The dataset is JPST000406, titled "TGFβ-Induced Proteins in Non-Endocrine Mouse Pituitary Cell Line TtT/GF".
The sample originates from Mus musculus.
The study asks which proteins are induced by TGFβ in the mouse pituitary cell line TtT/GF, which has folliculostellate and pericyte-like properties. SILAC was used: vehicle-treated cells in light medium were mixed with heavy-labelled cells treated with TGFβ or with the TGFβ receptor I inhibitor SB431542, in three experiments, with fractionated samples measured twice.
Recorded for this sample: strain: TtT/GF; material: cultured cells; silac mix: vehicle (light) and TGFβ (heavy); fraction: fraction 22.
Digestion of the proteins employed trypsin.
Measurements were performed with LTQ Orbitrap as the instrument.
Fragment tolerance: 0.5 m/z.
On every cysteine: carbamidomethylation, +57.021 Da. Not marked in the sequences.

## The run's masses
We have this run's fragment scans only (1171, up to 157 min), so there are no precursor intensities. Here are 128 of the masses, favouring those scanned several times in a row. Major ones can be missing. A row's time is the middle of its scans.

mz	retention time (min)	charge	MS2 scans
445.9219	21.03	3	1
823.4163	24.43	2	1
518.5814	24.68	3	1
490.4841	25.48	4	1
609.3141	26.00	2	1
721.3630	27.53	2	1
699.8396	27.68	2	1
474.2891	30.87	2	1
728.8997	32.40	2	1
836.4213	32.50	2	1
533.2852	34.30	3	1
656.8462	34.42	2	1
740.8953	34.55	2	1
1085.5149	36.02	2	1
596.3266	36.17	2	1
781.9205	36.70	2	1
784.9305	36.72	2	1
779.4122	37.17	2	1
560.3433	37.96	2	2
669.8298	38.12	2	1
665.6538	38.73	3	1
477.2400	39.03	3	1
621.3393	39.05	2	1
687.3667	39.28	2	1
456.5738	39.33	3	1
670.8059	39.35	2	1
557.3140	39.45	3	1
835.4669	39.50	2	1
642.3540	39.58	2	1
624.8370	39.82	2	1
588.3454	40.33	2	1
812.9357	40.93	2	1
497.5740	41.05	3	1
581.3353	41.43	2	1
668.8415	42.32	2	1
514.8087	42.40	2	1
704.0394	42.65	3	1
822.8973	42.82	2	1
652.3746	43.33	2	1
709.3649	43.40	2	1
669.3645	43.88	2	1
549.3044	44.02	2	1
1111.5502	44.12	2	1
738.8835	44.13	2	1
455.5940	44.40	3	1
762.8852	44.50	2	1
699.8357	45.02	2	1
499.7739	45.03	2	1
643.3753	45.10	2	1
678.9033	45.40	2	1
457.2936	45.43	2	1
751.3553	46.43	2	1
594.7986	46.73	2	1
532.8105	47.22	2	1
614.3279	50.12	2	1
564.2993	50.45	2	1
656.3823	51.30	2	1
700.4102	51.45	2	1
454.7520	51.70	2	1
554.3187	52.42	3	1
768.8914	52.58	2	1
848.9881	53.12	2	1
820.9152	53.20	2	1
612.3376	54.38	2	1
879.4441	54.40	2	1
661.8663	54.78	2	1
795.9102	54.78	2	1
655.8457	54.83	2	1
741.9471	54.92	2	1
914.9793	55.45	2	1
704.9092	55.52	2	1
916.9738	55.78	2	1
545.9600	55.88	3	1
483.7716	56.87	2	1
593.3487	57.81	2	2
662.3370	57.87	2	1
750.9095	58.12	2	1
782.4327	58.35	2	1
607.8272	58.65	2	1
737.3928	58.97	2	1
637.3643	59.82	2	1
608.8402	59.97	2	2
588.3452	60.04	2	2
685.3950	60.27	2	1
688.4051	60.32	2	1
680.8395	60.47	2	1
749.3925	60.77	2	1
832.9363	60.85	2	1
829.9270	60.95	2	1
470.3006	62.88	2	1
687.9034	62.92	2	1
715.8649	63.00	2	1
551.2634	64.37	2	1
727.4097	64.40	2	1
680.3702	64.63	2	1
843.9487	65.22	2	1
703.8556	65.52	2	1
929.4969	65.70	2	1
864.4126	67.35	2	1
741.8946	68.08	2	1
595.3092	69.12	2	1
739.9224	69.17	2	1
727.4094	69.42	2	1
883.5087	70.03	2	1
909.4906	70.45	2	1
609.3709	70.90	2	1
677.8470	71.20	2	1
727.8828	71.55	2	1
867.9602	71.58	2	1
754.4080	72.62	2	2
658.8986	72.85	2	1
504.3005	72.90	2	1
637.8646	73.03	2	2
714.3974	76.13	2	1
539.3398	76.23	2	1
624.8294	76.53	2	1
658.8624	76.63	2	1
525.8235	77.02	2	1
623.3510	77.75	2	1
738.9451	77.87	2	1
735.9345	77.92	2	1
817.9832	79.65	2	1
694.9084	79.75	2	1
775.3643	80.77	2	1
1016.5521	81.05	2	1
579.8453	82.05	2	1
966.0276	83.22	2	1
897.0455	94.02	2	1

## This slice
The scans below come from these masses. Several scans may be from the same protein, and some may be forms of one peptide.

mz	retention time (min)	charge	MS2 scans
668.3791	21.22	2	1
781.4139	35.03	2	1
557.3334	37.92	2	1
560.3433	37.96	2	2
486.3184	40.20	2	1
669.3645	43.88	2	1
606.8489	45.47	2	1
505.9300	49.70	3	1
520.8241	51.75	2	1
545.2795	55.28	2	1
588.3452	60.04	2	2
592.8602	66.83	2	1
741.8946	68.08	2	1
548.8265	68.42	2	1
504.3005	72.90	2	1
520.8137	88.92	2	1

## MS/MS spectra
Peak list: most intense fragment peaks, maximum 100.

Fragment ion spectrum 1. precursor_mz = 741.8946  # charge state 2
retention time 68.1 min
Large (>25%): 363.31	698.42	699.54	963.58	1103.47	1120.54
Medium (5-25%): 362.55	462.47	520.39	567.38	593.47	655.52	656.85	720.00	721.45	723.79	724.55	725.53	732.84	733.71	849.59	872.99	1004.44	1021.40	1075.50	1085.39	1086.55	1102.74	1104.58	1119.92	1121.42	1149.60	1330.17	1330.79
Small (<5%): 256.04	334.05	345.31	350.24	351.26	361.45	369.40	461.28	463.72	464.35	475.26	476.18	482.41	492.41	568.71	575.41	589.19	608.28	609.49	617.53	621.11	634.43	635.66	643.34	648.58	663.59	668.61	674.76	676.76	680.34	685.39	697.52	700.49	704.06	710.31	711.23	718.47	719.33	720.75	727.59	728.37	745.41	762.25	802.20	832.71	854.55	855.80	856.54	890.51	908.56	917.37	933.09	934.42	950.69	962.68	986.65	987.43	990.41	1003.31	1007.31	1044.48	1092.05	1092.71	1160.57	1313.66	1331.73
Leading candidate: LGYWNQQMVPIK(+6.02) (prob. 0.99)
From: Transcription elongation factor SPT5 (Supt5h, O55201)
Fragment matches: 1120.54 = b9, 363.31 = y3, 1103.47 = b9-NH3, 963.58 = y8, 462.47 = y4, 1102.74 = b9-H2O, 1149.60 = y9, 732.84 = precursor-H2O^2, 1004.44 = b8-NH3, 656.85 = y10^2, 1121.42 = b9 isotope, 1330.79 = b11, 1021.40 = b8, 849.59 = y7, 721.45 = y6, 593.47 = y5, 1104.58 = b9-NH3 isotope, 520.39 = b4, 492.41 = a4, 890.51 = b7, 762.25 = b6, 1331.73 = b11 isotope, 345.31 = y3-H2O, 634.43 = b5, 1313.66 = b11-NH3

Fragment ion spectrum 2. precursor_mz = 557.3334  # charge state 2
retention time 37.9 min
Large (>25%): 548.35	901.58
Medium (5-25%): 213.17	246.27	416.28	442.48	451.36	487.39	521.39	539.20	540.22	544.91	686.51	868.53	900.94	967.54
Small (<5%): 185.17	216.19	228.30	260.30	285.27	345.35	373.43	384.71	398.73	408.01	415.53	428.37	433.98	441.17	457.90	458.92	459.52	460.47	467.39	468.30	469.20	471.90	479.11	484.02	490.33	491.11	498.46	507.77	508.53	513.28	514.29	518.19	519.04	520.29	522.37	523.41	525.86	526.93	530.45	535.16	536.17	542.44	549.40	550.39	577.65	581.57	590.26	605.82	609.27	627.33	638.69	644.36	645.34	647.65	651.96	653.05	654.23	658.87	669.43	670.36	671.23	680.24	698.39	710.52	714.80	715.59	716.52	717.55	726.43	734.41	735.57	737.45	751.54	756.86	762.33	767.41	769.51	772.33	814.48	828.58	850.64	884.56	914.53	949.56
Leading candidate: VLSQQAAAVVK (prob. 0.99)
From: Adenylosuccinate lyase (Adsl, P54822)
Fragment matches: 548.35 = precursor-H2O^2, 901.58 = y9, 451.36 = y9^2, 686.51 = y7, 442.48 = y9-H2O^2, 539.20 = b5-NH3, 967.54 = b10, 868.53 = b9, 487.39 = y5, 213.17 = b2, 416.28 = y4, 246.27 = y2, 769.51 = b8, 185.17 = a2, 814.48 = y8, 345.35 = y3, 949.56 = b10-H2O, 627.33 = b6, 669.43 = y7-NH3

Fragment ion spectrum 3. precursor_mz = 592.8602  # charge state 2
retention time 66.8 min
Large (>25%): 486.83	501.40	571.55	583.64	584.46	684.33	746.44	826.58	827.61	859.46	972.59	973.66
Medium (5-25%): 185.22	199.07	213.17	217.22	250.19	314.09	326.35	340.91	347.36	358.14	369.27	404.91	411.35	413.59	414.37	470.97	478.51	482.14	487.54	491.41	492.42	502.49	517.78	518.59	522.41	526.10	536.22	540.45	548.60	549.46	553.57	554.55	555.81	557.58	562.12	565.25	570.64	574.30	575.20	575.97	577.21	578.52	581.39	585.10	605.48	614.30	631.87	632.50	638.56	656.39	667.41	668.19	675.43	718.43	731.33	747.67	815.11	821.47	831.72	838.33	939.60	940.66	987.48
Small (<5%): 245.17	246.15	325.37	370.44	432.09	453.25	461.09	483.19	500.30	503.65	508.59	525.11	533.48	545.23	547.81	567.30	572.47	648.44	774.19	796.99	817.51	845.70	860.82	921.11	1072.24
Leading candidate: LVLLNMPGPPK(+6.02) (prob. 0.99)
From: Solute carrier family 12 member 4 (Slc12a4, Q9JIS8) (or a close relative)
Fragment matches: 501.40 = y5, 746.44 = y7, 486.83 = y9^2, 972.59 = y9, 859.46 = y8, 684.33 = b6, 973.66 = y9 isotope, 667.41 = b6-NH3, 632.50 = y6, 326.35 = b3, 213.17 = b2, 347.36 = y3, 553.57 = b5, 502.49 = y5 isotope, 185.22 = a2, 821.47 = b8-NH3, 250.19 = y2, 411.35 = a4

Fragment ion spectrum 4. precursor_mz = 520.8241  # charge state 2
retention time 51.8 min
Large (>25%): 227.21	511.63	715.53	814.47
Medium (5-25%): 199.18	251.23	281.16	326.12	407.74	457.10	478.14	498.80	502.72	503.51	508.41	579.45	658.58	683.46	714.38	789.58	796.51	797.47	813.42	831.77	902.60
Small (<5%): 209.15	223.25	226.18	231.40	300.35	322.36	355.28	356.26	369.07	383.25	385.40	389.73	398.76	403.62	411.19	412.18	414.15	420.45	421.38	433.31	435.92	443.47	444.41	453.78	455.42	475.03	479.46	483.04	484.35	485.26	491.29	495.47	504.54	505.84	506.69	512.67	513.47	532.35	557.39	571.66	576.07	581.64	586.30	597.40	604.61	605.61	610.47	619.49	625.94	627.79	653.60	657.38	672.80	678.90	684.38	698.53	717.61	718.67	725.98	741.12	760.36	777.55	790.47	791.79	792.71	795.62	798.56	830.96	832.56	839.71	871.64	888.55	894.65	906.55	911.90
Leading candidate: LLVGTLYQK(+6.02) (prob. 0.99)
From: Serum paraoxonase/arylesterase 2 (Pon2, Q62086)
Fragment matches: 814.47 = y7, 511.63 = precursor-H2O^2, 715.53 = y6, 227.21 = b2, 407.74 = y7^2, 199.18 = a2, 796.51 = y7-H2O, 281.16 = y2, 326.12 = b3, 579.45 = b6-H2O, 888.55 = b8, 557.39 = y4, 209.15 = b2-H2O, 444.41 = y3, 383.25 = b4, 484.35 = b5, 597.40 = b6, 760.36 = b7

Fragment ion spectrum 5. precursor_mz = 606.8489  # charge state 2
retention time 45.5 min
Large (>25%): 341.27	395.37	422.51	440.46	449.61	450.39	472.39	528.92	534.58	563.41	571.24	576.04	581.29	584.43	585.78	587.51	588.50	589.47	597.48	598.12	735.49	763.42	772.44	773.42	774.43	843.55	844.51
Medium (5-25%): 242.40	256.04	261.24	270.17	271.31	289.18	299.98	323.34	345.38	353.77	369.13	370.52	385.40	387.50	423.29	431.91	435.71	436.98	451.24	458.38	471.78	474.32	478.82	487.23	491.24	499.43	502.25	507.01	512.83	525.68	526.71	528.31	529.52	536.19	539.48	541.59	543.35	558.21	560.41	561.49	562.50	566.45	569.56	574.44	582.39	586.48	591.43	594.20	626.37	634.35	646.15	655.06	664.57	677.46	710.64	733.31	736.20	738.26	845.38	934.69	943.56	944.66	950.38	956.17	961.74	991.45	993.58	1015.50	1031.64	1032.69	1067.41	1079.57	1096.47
Leading candidate: VGIVAWHPTAR(+6.02) (prob. 0.99)
From: Coronin-1C (Coro1c, Q9WUM4)
Fragment matches: 587.51 = y5, 773.42 = y6, 450.39 = y4, 844.51 = y7, 440.46 = b5, 763.42 = b7, 598.12 = precursor-H2O^2, 472.39 = y8^2, 341.27 = a4, 774.43 = y6 isotope, 528.92 = y9^2, 270.17 = b3, 451.24 = y4 isotope, 961.74 = b9, 387.50 = y6^2, 943.56 = y8, 1032.69 = b10, 845.38 = y7 isotope, 944.66 = y8 isotope, 242.40 = a3, 626.37 = b6, 369.13 = b4

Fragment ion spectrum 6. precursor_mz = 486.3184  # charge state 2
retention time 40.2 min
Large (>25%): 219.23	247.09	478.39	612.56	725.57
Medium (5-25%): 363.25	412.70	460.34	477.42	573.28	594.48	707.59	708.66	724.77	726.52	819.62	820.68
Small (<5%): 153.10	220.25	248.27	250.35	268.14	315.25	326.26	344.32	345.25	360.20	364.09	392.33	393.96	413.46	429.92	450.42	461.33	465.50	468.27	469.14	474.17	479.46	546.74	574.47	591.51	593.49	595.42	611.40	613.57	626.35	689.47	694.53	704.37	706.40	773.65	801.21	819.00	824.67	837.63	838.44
Leading candidate: FVIK(+6.02)PIDK(+6.02) (prob. 0.99)
From: Moesin (Msn, P26041) (or a close relative)
Fragment matches: 725.57 = y6, 219.23 = a2, 478.39 = y4, 612.56 = y5, 247.09 = b2, 726.52 = y6 isotope, 819.62 = b7, 707.59 = y6-H2O, 363.25 = y3-H2O or y6^2, 412.70 = y7^2, 573.28 = b5-H2O, 820.68 = b7 isotope, 460.34 = y4-H2O, 594.48 = y5-H2O, 704.37 = b6, 479.46 = y4 isotope, 613.57 = y5 isotope, 268.14 = y2, 153.10 = y1, 360.20 = b3, 591.51 = b5

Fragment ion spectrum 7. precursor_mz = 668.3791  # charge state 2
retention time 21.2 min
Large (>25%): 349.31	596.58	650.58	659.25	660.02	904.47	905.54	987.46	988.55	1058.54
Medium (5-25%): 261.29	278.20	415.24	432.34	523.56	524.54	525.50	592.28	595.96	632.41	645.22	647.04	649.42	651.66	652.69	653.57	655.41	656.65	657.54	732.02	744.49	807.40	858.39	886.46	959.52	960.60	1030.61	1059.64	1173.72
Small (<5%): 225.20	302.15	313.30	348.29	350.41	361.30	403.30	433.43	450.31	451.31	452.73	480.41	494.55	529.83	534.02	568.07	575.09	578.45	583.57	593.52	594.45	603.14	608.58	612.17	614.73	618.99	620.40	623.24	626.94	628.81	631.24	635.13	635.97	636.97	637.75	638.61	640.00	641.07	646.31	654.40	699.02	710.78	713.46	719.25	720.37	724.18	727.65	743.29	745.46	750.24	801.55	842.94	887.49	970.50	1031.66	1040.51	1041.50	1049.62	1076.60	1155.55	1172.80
Leading candidate: LGVR(+6.02)PSQGGEAPR(+6.02) (prob. 0.99)
From: Fibronectin (Fn1, P11276)
Fragment matches: 904.47 = y9, 987.46 = b10, 659.25 = precursor-H2O^2, 349.31 = y3, 1058.54 = b11, 988.55 = b10 isotope, 905.54 = y9 isotope, 432.34 = b4, 959.52 = a10, 1059.64 = b11 isotope, 1030.61 = a11, 592.28 = y6, 858.39 = b9, 886.46 = y9-H2O, 278.20 = y2, 415.24 = b4-NH3, 744.49 = b7, 807.40 = y8, 1155.55 = b12, 970.50 = b10-NH3, 720.37 = y7, 1040.51 = b11-H2O, 350.41 = y3 isotope, 433.43 = b4 isotope, 801.55 = b8

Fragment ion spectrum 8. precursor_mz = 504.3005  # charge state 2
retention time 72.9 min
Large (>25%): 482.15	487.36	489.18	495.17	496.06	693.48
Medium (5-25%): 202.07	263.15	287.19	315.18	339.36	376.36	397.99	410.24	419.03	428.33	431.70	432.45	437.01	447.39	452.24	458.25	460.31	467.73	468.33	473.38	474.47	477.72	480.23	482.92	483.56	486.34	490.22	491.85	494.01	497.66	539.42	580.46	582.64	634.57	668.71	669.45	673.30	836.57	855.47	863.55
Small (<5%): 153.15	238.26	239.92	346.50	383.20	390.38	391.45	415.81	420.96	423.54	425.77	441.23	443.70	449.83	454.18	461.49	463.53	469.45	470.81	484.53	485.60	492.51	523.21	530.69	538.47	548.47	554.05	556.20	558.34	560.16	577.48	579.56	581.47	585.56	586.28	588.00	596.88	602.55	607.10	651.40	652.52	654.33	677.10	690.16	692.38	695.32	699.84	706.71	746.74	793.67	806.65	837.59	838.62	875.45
Leading candidate: SGGLLQLWK(+6.02) (prob. 0.99)
From: Pleckstrin homology-like domain family A member 3 (Phlda3, Q9WV95)
Fragment matches: 495.17 = precursor-H2O^2, 693.48 = y5, 580.46 = y4, 855.47 = b8, 452.24 = y3, 339.36 = y2, 315.18 = b4, 432.45 = y7^2, 428.33 = b5, 287.19 = a4, 863.55 = y7, 669.45 = b7, 202.07 = b3, 410.24 = b5-H2O, 651.40 = b7-H2O, 581.47 = y4 isotope, 153.15 = y1, 806.65 = y6

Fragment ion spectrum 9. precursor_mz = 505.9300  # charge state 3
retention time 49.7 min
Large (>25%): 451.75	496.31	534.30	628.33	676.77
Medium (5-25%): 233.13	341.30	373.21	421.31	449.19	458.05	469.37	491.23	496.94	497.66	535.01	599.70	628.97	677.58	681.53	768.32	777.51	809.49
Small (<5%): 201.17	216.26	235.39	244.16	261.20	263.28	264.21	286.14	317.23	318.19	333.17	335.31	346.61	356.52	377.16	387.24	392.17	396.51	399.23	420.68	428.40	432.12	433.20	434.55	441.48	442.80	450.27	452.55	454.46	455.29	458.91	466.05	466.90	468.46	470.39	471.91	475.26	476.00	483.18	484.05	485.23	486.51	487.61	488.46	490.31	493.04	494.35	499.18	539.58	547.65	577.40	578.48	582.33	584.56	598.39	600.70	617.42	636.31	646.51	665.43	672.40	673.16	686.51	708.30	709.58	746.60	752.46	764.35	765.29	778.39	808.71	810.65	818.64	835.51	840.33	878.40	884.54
Leading candidate: YPGMPAFAPDK(+6.02)PGR(+6.02) (prob. 0.99)
From: Serum paraoxonase/lactonase 3 (Pon3, Q62087)
Fragment matches: 451.75 = y13^3, 628.33 = y12^2, 534.30 = y10^2, 676.77 = y13^2, 341.30 = y6^2, 681.53 = y6, 449.19 = b4, 458.05 = b9-H2O^2, 469.37 = y4, 233.13 = a2, 764.35 = b7, 335.31 = y3, 261.20 = b2, 835.51 = b8, 752.46 = y7, 470.39 = y4 isotope

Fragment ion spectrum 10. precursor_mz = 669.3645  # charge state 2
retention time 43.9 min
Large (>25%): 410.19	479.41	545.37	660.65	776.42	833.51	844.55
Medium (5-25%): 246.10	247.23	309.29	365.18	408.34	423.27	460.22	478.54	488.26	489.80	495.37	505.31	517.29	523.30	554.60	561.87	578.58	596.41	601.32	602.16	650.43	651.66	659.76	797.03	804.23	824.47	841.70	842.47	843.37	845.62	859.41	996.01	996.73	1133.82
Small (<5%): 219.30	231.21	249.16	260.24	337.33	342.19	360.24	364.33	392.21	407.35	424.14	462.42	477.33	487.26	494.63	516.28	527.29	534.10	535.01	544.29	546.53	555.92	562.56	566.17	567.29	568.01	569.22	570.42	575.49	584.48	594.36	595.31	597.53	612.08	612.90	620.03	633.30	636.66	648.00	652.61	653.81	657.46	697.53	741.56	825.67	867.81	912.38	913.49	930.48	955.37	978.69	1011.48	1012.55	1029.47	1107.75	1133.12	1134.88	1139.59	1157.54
Leading candidate: LGGNYGPTVAVQR(+6.02) (prob. 0.99)
From: Branched-chain-amino-acid aminotransferase, mitochondrial (Bcat2, O35855)
Fragment matches: 833.51 = y8, 776.42 = y7, 479.41 = y4, 660.65 = precursor-H2O^2, 545.37 = b6-NH3, 842.47 = b9-NH3, 488.26 = b5-NH3, 996.73 = y9, 505.31 = b5, 408.34 = y3, 309.29 = y2, 859.41 = b9, 843.37 = b9-NH3 isotope, 578.58 = y5, 913.49 = b10-NH3, 544.29 = b6-H2O, 342.19 = b4, 978.69 = y9-H2O, 930.48 = b10, 477.33 = a5, 487.26 = b5-H2O, 1139.59 = b12-H2O, 546.53 = b6-NH3 isotope

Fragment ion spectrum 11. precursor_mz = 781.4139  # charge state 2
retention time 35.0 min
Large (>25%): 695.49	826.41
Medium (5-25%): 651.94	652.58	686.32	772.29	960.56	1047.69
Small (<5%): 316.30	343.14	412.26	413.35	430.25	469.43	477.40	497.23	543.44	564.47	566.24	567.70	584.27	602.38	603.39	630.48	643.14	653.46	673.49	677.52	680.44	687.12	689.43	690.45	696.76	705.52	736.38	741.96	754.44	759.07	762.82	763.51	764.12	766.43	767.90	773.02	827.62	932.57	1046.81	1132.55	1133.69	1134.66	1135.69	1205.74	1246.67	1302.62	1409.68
Leading candidate: GDSPASSK(+6.02)PVSINYK(+6.02) (prob. 0.99)
From: Fibronectin (Fn1, P11276)
Fragment matches: 695.49 = y13^2, 826.41 = y7, 651.94 = y12^2, 772.29 = precursor-H2O^2, 686.32 = y13-H2O^2, 960.56 = y8, 1047.69 = y9, 1134.66 = y10, 630.48 = y5, 430.25 = y3, 1132.55 = b12, 584.27 = b7-H2O, 1246.67 = b13, 497.23 = b6-H2O, 932.57 = b10, 1409.68 = b14, 736.38 = b8, 1133.69 = b12 isotope, 1135.69 = y10 isotope

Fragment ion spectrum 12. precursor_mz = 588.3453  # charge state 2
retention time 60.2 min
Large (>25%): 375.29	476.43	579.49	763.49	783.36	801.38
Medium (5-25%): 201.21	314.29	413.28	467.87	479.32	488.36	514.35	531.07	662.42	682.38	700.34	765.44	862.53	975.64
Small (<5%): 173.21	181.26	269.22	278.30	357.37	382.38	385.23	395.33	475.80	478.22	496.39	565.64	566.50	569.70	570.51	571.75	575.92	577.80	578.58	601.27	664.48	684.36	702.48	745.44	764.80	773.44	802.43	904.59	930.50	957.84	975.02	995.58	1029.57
Leading candidate: TVLVTWTPPR(+6.02) (prob. 0.99)
From: Fibronectin (Fn1, P11276)
Fragment matches: 375.29 = y3, 801.38 = b7, 763.49 = y6, 579.49 = precursor-H2O^2, 476.43 = y4, 662.42 = y5, 975.64 = y8, 488.36 = y8^2, 700.34 = b6, 862.53 = y7, 682.38 = b6-H2O, 413.28 = b4, 514.35 = b5, 314.29 = b3, 479.32 = y8-H2O^2, 201.21 = b2, 496.39 = b5-H2O, 357.37 = y3-H2O, 385.23 = a4, 173.21 = a2, 773.44 = a7, 395.33 = b4-H2O, 745.44 = y6-H2O, 995.58 = b9, 802.43 = b7 isotope

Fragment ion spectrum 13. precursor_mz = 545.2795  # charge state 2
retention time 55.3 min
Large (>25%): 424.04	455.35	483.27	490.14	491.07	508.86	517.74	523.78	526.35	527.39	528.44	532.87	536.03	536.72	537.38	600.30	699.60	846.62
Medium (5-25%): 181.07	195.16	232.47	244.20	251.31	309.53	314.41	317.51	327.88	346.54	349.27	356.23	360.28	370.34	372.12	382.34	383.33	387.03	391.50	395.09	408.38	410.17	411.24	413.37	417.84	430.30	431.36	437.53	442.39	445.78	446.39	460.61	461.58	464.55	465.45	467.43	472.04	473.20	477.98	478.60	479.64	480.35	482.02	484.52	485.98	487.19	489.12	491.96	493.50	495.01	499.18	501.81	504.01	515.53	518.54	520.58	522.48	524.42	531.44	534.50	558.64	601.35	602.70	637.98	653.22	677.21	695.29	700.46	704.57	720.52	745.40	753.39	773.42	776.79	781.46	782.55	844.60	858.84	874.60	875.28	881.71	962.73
Leading candidate: GWFVYQQR(+6.02) (prob. 0.98)
From: Insulin-degrading enzyme (Ide, Q9JHR7)
Fragment matches: 536.72 = precursor-H2O^2, 600.30 = y4, 699.60 = y5, 424.04 = y6^2, 490.14 = b4, 846.62 = y6, 244.20 = b2, 781.46 = b6, 700.46 = y5 isotope, 601.35 = y4 isotope, 782.55 = b6 isotope, 653.22 = b5, 181.07 = y1

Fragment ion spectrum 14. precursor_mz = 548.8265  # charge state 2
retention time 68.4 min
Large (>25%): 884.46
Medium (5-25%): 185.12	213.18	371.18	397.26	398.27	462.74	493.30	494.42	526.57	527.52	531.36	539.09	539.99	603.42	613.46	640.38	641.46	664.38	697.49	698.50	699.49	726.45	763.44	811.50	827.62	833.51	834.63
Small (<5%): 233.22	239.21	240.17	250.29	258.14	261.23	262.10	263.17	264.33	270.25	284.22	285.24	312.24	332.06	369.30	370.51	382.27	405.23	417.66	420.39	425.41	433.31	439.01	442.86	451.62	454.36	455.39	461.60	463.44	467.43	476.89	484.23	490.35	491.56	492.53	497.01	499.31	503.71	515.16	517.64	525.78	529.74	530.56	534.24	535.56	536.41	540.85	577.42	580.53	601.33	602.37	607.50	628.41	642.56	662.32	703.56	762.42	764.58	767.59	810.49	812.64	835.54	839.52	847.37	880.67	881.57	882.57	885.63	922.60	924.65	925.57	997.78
Leading candidate: VIGYGLPFPK(+6.02) (prob. 0.99)
From: DnaJ homolog subfamily B member 4 (Dnajb4, Q9D832)
Fragment matches: 884.46 = y8, 664.38 = y6, 494.42 = y4, 185.12 = a2, 397.26 = y3, 213.18 = b2, 603.42 = b6, 827.62 = y7, 433.31 = b4, 405.23 = a4, 490.35 = b5, 847.37 = b8, 885.63 = y8 isotope, 810.49 = y7-NH3, 607.50 = y5, 270.25 = b3

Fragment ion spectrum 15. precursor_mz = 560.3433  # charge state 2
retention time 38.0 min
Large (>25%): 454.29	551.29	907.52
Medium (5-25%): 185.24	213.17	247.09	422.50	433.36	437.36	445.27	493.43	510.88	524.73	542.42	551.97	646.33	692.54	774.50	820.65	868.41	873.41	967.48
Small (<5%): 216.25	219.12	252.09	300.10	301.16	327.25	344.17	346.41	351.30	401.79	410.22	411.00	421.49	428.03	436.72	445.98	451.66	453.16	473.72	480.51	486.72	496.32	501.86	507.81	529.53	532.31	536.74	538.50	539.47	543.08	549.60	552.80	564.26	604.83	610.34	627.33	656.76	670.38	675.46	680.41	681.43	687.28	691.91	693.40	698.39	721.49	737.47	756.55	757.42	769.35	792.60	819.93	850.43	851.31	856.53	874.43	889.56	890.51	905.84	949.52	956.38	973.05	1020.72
Against scan 2, this peptide measures about 6.02 Da heavier. Shared peaks include that scan's b2, b6, b8, b9 and b10. Shifted by that mass: scan 2's y2 to 252.09, y3 to 351.30, y4 to 422.50, y5 to 493.43, y7 to 692.54.
Leading candidate: VLSQQAAAVVK(+6.02) (prob. 0.99)
From: Adenylosuccinate lyase (Adsl, P54822)
Fragment matches: 551.29 = precursor-H2O^2, 907.52 = y9, 454.29 = y9^2, 868.41 = b9, 692.54 = y7, 967.48 = b10, 213.17 = b2, 445.27 = y9-H2O^2, 510.88 = y10^2, 422.50 = y4, 820.65 = y8, 185.24 = a2, 493.43 = y5, 351.30 = y3, 252.09 = y2, 769.35 = b8, 698.39 = b7, 850.43 = b9-H2O, 693.40 = y7 isotope, 890.51 = y9-NH3, 627.33 = b6, 410.22 = b4-H2O, 670.38 = a7, 851.31 = b9-H2O isotope

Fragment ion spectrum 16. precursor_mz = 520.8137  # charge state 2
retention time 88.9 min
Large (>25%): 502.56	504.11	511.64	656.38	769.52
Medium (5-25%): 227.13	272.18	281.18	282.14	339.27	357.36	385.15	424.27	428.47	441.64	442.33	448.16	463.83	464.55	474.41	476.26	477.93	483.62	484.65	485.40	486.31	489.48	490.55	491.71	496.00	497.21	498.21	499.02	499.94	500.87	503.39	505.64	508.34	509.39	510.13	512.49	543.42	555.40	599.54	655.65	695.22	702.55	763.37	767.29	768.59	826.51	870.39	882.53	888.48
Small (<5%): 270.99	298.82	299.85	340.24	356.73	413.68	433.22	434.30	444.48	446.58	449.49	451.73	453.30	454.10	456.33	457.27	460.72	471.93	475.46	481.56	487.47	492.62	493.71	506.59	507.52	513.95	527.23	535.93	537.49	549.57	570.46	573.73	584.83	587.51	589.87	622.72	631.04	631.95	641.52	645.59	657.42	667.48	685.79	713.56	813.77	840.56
Leading candidate: TGLLGIFWK(+6.02) (prob. 0.99)
From: Protein kish-A (Tmem167a, Q9CR64)
Fragment matches: 656.38 = y5, 511.64 = precursor-H2O^2, 769.52 = y6, 272.18 = b3, 385.15 = b4 or y6^2, 486.31 = y3, 882.53 = y7, 555.40 = b6, 888.48 = b8, 424.27 = b5-H2O, 442.33 = b5, 339.27 = y2, 657.42 = y5 isotope, 487.47 = y3 isotope

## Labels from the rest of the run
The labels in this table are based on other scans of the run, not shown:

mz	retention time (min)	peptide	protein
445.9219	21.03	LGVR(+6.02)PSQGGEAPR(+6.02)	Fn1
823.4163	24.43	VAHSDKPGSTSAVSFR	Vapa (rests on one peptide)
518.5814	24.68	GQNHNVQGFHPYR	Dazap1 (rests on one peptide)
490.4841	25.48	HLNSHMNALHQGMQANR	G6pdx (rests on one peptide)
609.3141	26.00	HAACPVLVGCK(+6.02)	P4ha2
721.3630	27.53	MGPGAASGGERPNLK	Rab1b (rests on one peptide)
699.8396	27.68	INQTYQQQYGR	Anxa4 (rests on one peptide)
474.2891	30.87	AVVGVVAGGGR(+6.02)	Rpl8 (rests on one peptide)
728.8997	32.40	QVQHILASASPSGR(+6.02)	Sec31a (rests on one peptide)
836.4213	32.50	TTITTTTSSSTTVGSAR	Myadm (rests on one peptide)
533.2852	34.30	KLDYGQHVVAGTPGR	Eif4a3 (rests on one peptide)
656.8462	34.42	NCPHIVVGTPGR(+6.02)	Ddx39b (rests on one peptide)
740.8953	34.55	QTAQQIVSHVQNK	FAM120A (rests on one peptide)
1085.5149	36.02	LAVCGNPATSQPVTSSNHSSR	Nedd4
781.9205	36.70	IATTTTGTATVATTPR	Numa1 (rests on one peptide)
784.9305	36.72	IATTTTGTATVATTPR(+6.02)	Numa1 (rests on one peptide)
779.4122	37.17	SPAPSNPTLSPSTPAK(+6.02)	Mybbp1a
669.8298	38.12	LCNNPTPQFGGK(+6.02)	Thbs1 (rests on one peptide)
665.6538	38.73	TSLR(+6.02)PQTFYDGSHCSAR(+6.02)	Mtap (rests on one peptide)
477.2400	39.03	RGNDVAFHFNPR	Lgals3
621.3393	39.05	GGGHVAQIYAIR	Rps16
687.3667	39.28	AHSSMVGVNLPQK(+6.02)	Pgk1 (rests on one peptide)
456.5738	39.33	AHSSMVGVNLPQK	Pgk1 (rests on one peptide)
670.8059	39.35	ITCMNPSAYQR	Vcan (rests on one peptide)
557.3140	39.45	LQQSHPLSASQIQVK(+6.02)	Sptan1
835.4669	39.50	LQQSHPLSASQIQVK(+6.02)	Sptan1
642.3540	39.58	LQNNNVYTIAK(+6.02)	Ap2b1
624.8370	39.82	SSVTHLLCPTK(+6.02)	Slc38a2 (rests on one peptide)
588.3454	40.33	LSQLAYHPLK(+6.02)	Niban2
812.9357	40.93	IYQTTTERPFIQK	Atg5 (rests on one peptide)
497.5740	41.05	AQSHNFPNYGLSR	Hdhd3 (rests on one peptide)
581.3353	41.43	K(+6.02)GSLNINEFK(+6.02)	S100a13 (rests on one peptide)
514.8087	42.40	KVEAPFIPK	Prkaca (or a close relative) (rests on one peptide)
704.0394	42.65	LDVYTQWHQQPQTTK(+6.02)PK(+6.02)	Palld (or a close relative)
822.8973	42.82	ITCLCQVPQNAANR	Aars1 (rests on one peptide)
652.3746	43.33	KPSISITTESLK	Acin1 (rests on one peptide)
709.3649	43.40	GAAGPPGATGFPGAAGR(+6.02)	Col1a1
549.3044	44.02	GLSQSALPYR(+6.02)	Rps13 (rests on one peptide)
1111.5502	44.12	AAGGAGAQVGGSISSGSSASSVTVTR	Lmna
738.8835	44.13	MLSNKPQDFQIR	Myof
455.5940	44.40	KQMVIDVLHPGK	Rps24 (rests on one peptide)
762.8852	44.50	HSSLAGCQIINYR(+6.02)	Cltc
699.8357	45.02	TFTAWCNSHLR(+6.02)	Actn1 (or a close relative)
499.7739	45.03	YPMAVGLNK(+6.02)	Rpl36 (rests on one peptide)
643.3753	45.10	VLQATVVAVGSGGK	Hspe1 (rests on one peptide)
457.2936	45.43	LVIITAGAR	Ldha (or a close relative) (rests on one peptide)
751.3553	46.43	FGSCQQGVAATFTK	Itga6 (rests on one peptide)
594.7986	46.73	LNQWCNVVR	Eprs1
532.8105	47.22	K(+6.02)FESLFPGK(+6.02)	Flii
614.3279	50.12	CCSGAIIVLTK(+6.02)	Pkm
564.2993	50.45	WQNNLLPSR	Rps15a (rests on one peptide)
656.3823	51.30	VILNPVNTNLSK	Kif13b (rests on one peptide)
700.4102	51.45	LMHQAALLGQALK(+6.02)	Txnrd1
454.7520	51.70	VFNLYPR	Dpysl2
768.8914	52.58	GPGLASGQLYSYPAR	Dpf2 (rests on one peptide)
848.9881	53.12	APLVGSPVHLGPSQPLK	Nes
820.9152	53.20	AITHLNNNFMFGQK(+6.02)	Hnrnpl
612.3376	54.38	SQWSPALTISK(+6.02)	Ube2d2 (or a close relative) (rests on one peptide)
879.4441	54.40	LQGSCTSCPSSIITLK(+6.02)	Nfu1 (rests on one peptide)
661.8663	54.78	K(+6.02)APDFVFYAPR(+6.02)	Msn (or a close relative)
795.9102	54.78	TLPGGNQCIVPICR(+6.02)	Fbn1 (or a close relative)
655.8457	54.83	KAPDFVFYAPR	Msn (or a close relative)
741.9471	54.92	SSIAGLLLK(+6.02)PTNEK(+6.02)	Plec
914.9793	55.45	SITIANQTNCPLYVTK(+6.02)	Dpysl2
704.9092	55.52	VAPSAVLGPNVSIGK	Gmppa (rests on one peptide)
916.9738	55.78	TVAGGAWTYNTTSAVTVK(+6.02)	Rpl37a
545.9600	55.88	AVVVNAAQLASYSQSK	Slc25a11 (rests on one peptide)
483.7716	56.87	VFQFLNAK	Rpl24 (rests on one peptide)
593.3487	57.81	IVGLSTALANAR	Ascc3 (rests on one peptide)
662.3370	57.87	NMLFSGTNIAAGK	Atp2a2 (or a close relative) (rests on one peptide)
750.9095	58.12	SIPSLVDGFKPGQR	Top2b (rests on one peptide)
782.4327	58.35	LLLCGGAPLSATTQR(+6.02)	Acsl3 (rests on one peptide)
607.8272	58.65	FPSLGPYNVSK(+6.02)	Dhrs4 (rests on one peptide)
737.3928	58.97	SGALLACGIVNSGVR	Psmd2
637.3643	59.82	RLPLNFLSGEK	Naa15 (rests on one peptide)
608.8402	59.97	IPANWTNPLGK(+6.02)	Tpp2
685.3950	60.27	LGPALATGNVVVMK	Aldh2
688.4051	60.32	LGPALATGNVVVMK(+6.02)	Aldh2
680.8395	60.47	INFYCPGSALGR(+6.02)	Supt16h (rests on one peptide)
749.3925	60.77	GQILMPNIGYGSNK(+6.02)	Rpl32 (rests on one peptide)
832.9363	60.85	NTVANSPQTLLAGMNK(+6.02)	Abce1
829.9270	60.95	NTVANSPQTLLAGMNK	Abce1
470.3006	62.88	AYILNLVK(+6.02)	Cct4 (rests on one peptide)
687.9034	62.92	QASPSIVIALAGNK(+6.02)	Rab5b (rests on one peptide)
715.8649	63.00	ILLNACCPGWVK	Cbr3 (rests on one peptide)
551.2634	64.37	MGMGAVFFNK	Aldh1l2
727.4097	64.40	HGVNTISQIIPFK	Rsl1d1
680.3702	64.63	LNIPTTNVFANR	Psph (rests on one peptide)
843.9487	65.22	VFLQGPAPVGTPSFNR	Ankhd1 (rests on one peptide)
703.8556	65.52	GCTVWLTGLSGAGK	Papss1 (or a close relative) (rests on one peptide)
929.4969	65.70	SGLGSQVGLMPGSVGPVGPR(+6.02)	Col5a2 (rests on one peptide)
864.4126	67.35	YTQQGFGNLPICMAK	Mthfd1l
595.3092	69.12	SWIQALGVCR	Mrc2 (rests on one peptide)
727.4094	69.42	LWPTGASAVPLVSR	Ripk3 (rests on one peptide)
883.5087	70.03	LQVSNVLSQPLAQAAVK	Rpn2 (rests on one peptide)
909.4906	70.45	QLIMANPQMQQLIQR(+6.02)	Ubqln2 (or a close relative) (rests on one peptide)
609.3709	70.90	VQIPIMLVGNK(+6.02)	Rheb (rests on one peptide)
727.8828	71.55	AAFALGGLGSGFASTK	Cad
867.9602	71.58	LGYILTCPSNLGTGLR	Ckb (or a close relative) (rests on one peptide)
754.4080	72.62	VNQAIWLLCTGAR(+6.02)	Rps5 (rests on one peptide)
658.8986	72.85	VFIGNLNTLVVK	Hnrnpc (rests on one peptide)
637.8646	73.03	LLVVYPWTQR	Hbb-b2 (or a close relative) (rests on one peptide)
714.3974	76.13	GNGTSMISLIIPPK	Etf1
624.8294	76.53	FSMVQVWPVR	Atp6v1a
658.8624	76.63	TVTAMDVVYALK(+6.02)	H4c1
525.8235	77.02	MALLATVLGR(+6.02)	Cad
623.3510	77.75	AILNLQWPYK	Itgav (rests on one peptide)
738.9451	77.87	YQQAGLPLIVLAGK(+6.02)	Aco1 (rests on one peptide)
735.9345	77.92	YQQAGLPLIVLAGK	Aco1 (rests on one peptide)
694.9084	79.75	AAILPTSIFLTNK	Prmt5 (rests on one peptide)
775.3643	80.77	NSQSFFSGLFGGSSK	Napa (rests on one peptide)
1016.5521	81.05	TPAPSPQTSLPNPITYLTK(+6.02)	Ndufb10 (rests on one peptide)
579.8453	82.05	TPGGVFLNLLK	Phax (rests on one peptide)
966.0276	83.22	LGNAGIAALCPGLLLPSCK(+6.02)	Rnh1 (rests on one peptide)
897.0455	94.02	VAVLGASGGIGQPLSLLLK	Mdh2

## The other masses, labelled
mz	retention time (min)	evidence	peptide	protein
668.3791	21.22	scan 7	LGVR(+6.02)PSQGGEAPR(+6.02)	Fn1
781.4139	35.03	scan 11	GDSPASSK(+6.02)PVSINYK(+6.02)	Fn1
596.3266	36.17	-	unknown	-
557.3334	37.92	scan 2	VLSQQAAAVVK	Adsl
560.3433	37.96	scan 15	VLSQQAAAVVK(+6.02)	Adsl
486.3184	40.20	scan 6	FVIK(+6.02)PIDK(+6.02)	Msn (or a close relative)
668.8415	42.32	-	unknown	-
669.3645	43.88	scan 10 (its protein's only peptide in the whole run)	LGGNYGPTVAVQR(+6.02)	Bcat2 (rests on one peptide)
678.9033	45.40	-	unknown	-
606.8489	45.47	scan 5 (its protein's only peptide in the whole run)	VGIVAWHPTAR(+6.02)	Coro1c (rests on one peptide)
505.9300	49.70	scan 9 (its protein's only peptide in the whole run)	YPGMPAFAPDK(+6.02)PGR(+6.02)	Pon3 (rests on one peptide)
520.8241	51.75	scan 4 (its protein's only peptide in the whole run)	LLVGTLYQK(+6.02)	Pon2 (rests on one peptide)
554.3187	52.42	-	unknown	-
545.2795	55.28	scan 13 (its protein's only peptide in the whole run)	GWFVYQQR(+6.02)	Ide (rests on one peptide)
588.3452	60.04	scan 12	TVLVTWTPPR(+6.02)	Fn1
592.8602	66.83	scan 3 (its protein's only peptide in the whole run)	LVLLNMPGPPK(+6.02)	Slc12a4 (or a close relative) (rests on one peptide)
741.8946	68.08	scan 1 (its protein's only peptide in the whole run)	LGYWNQQMVPIK(+6.02)	Supt5h (rests on one peptide)
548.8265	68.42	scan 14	VIGYGLPFPK(+6.02)	Dnajb4
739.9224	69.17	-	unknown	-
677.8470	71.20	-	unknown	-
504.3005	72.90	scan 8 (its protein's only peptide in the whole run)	SGGLLQLWK(+6.02)	Phlda3 (rests on one peptide)
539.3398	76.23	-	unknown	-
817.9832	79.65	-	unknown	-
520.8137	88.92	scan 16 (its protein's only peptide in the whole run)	TGLLGIFWK(+6.02)	Tmem167a (rests on one peptide)

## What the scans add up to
- Scans 7, 11 and 12: 3 peptides of Fibronectin (Fn1, P11276). These scans cover residues 1011-1020, 1116-1128 and 1615-1629 of its 2477 residues.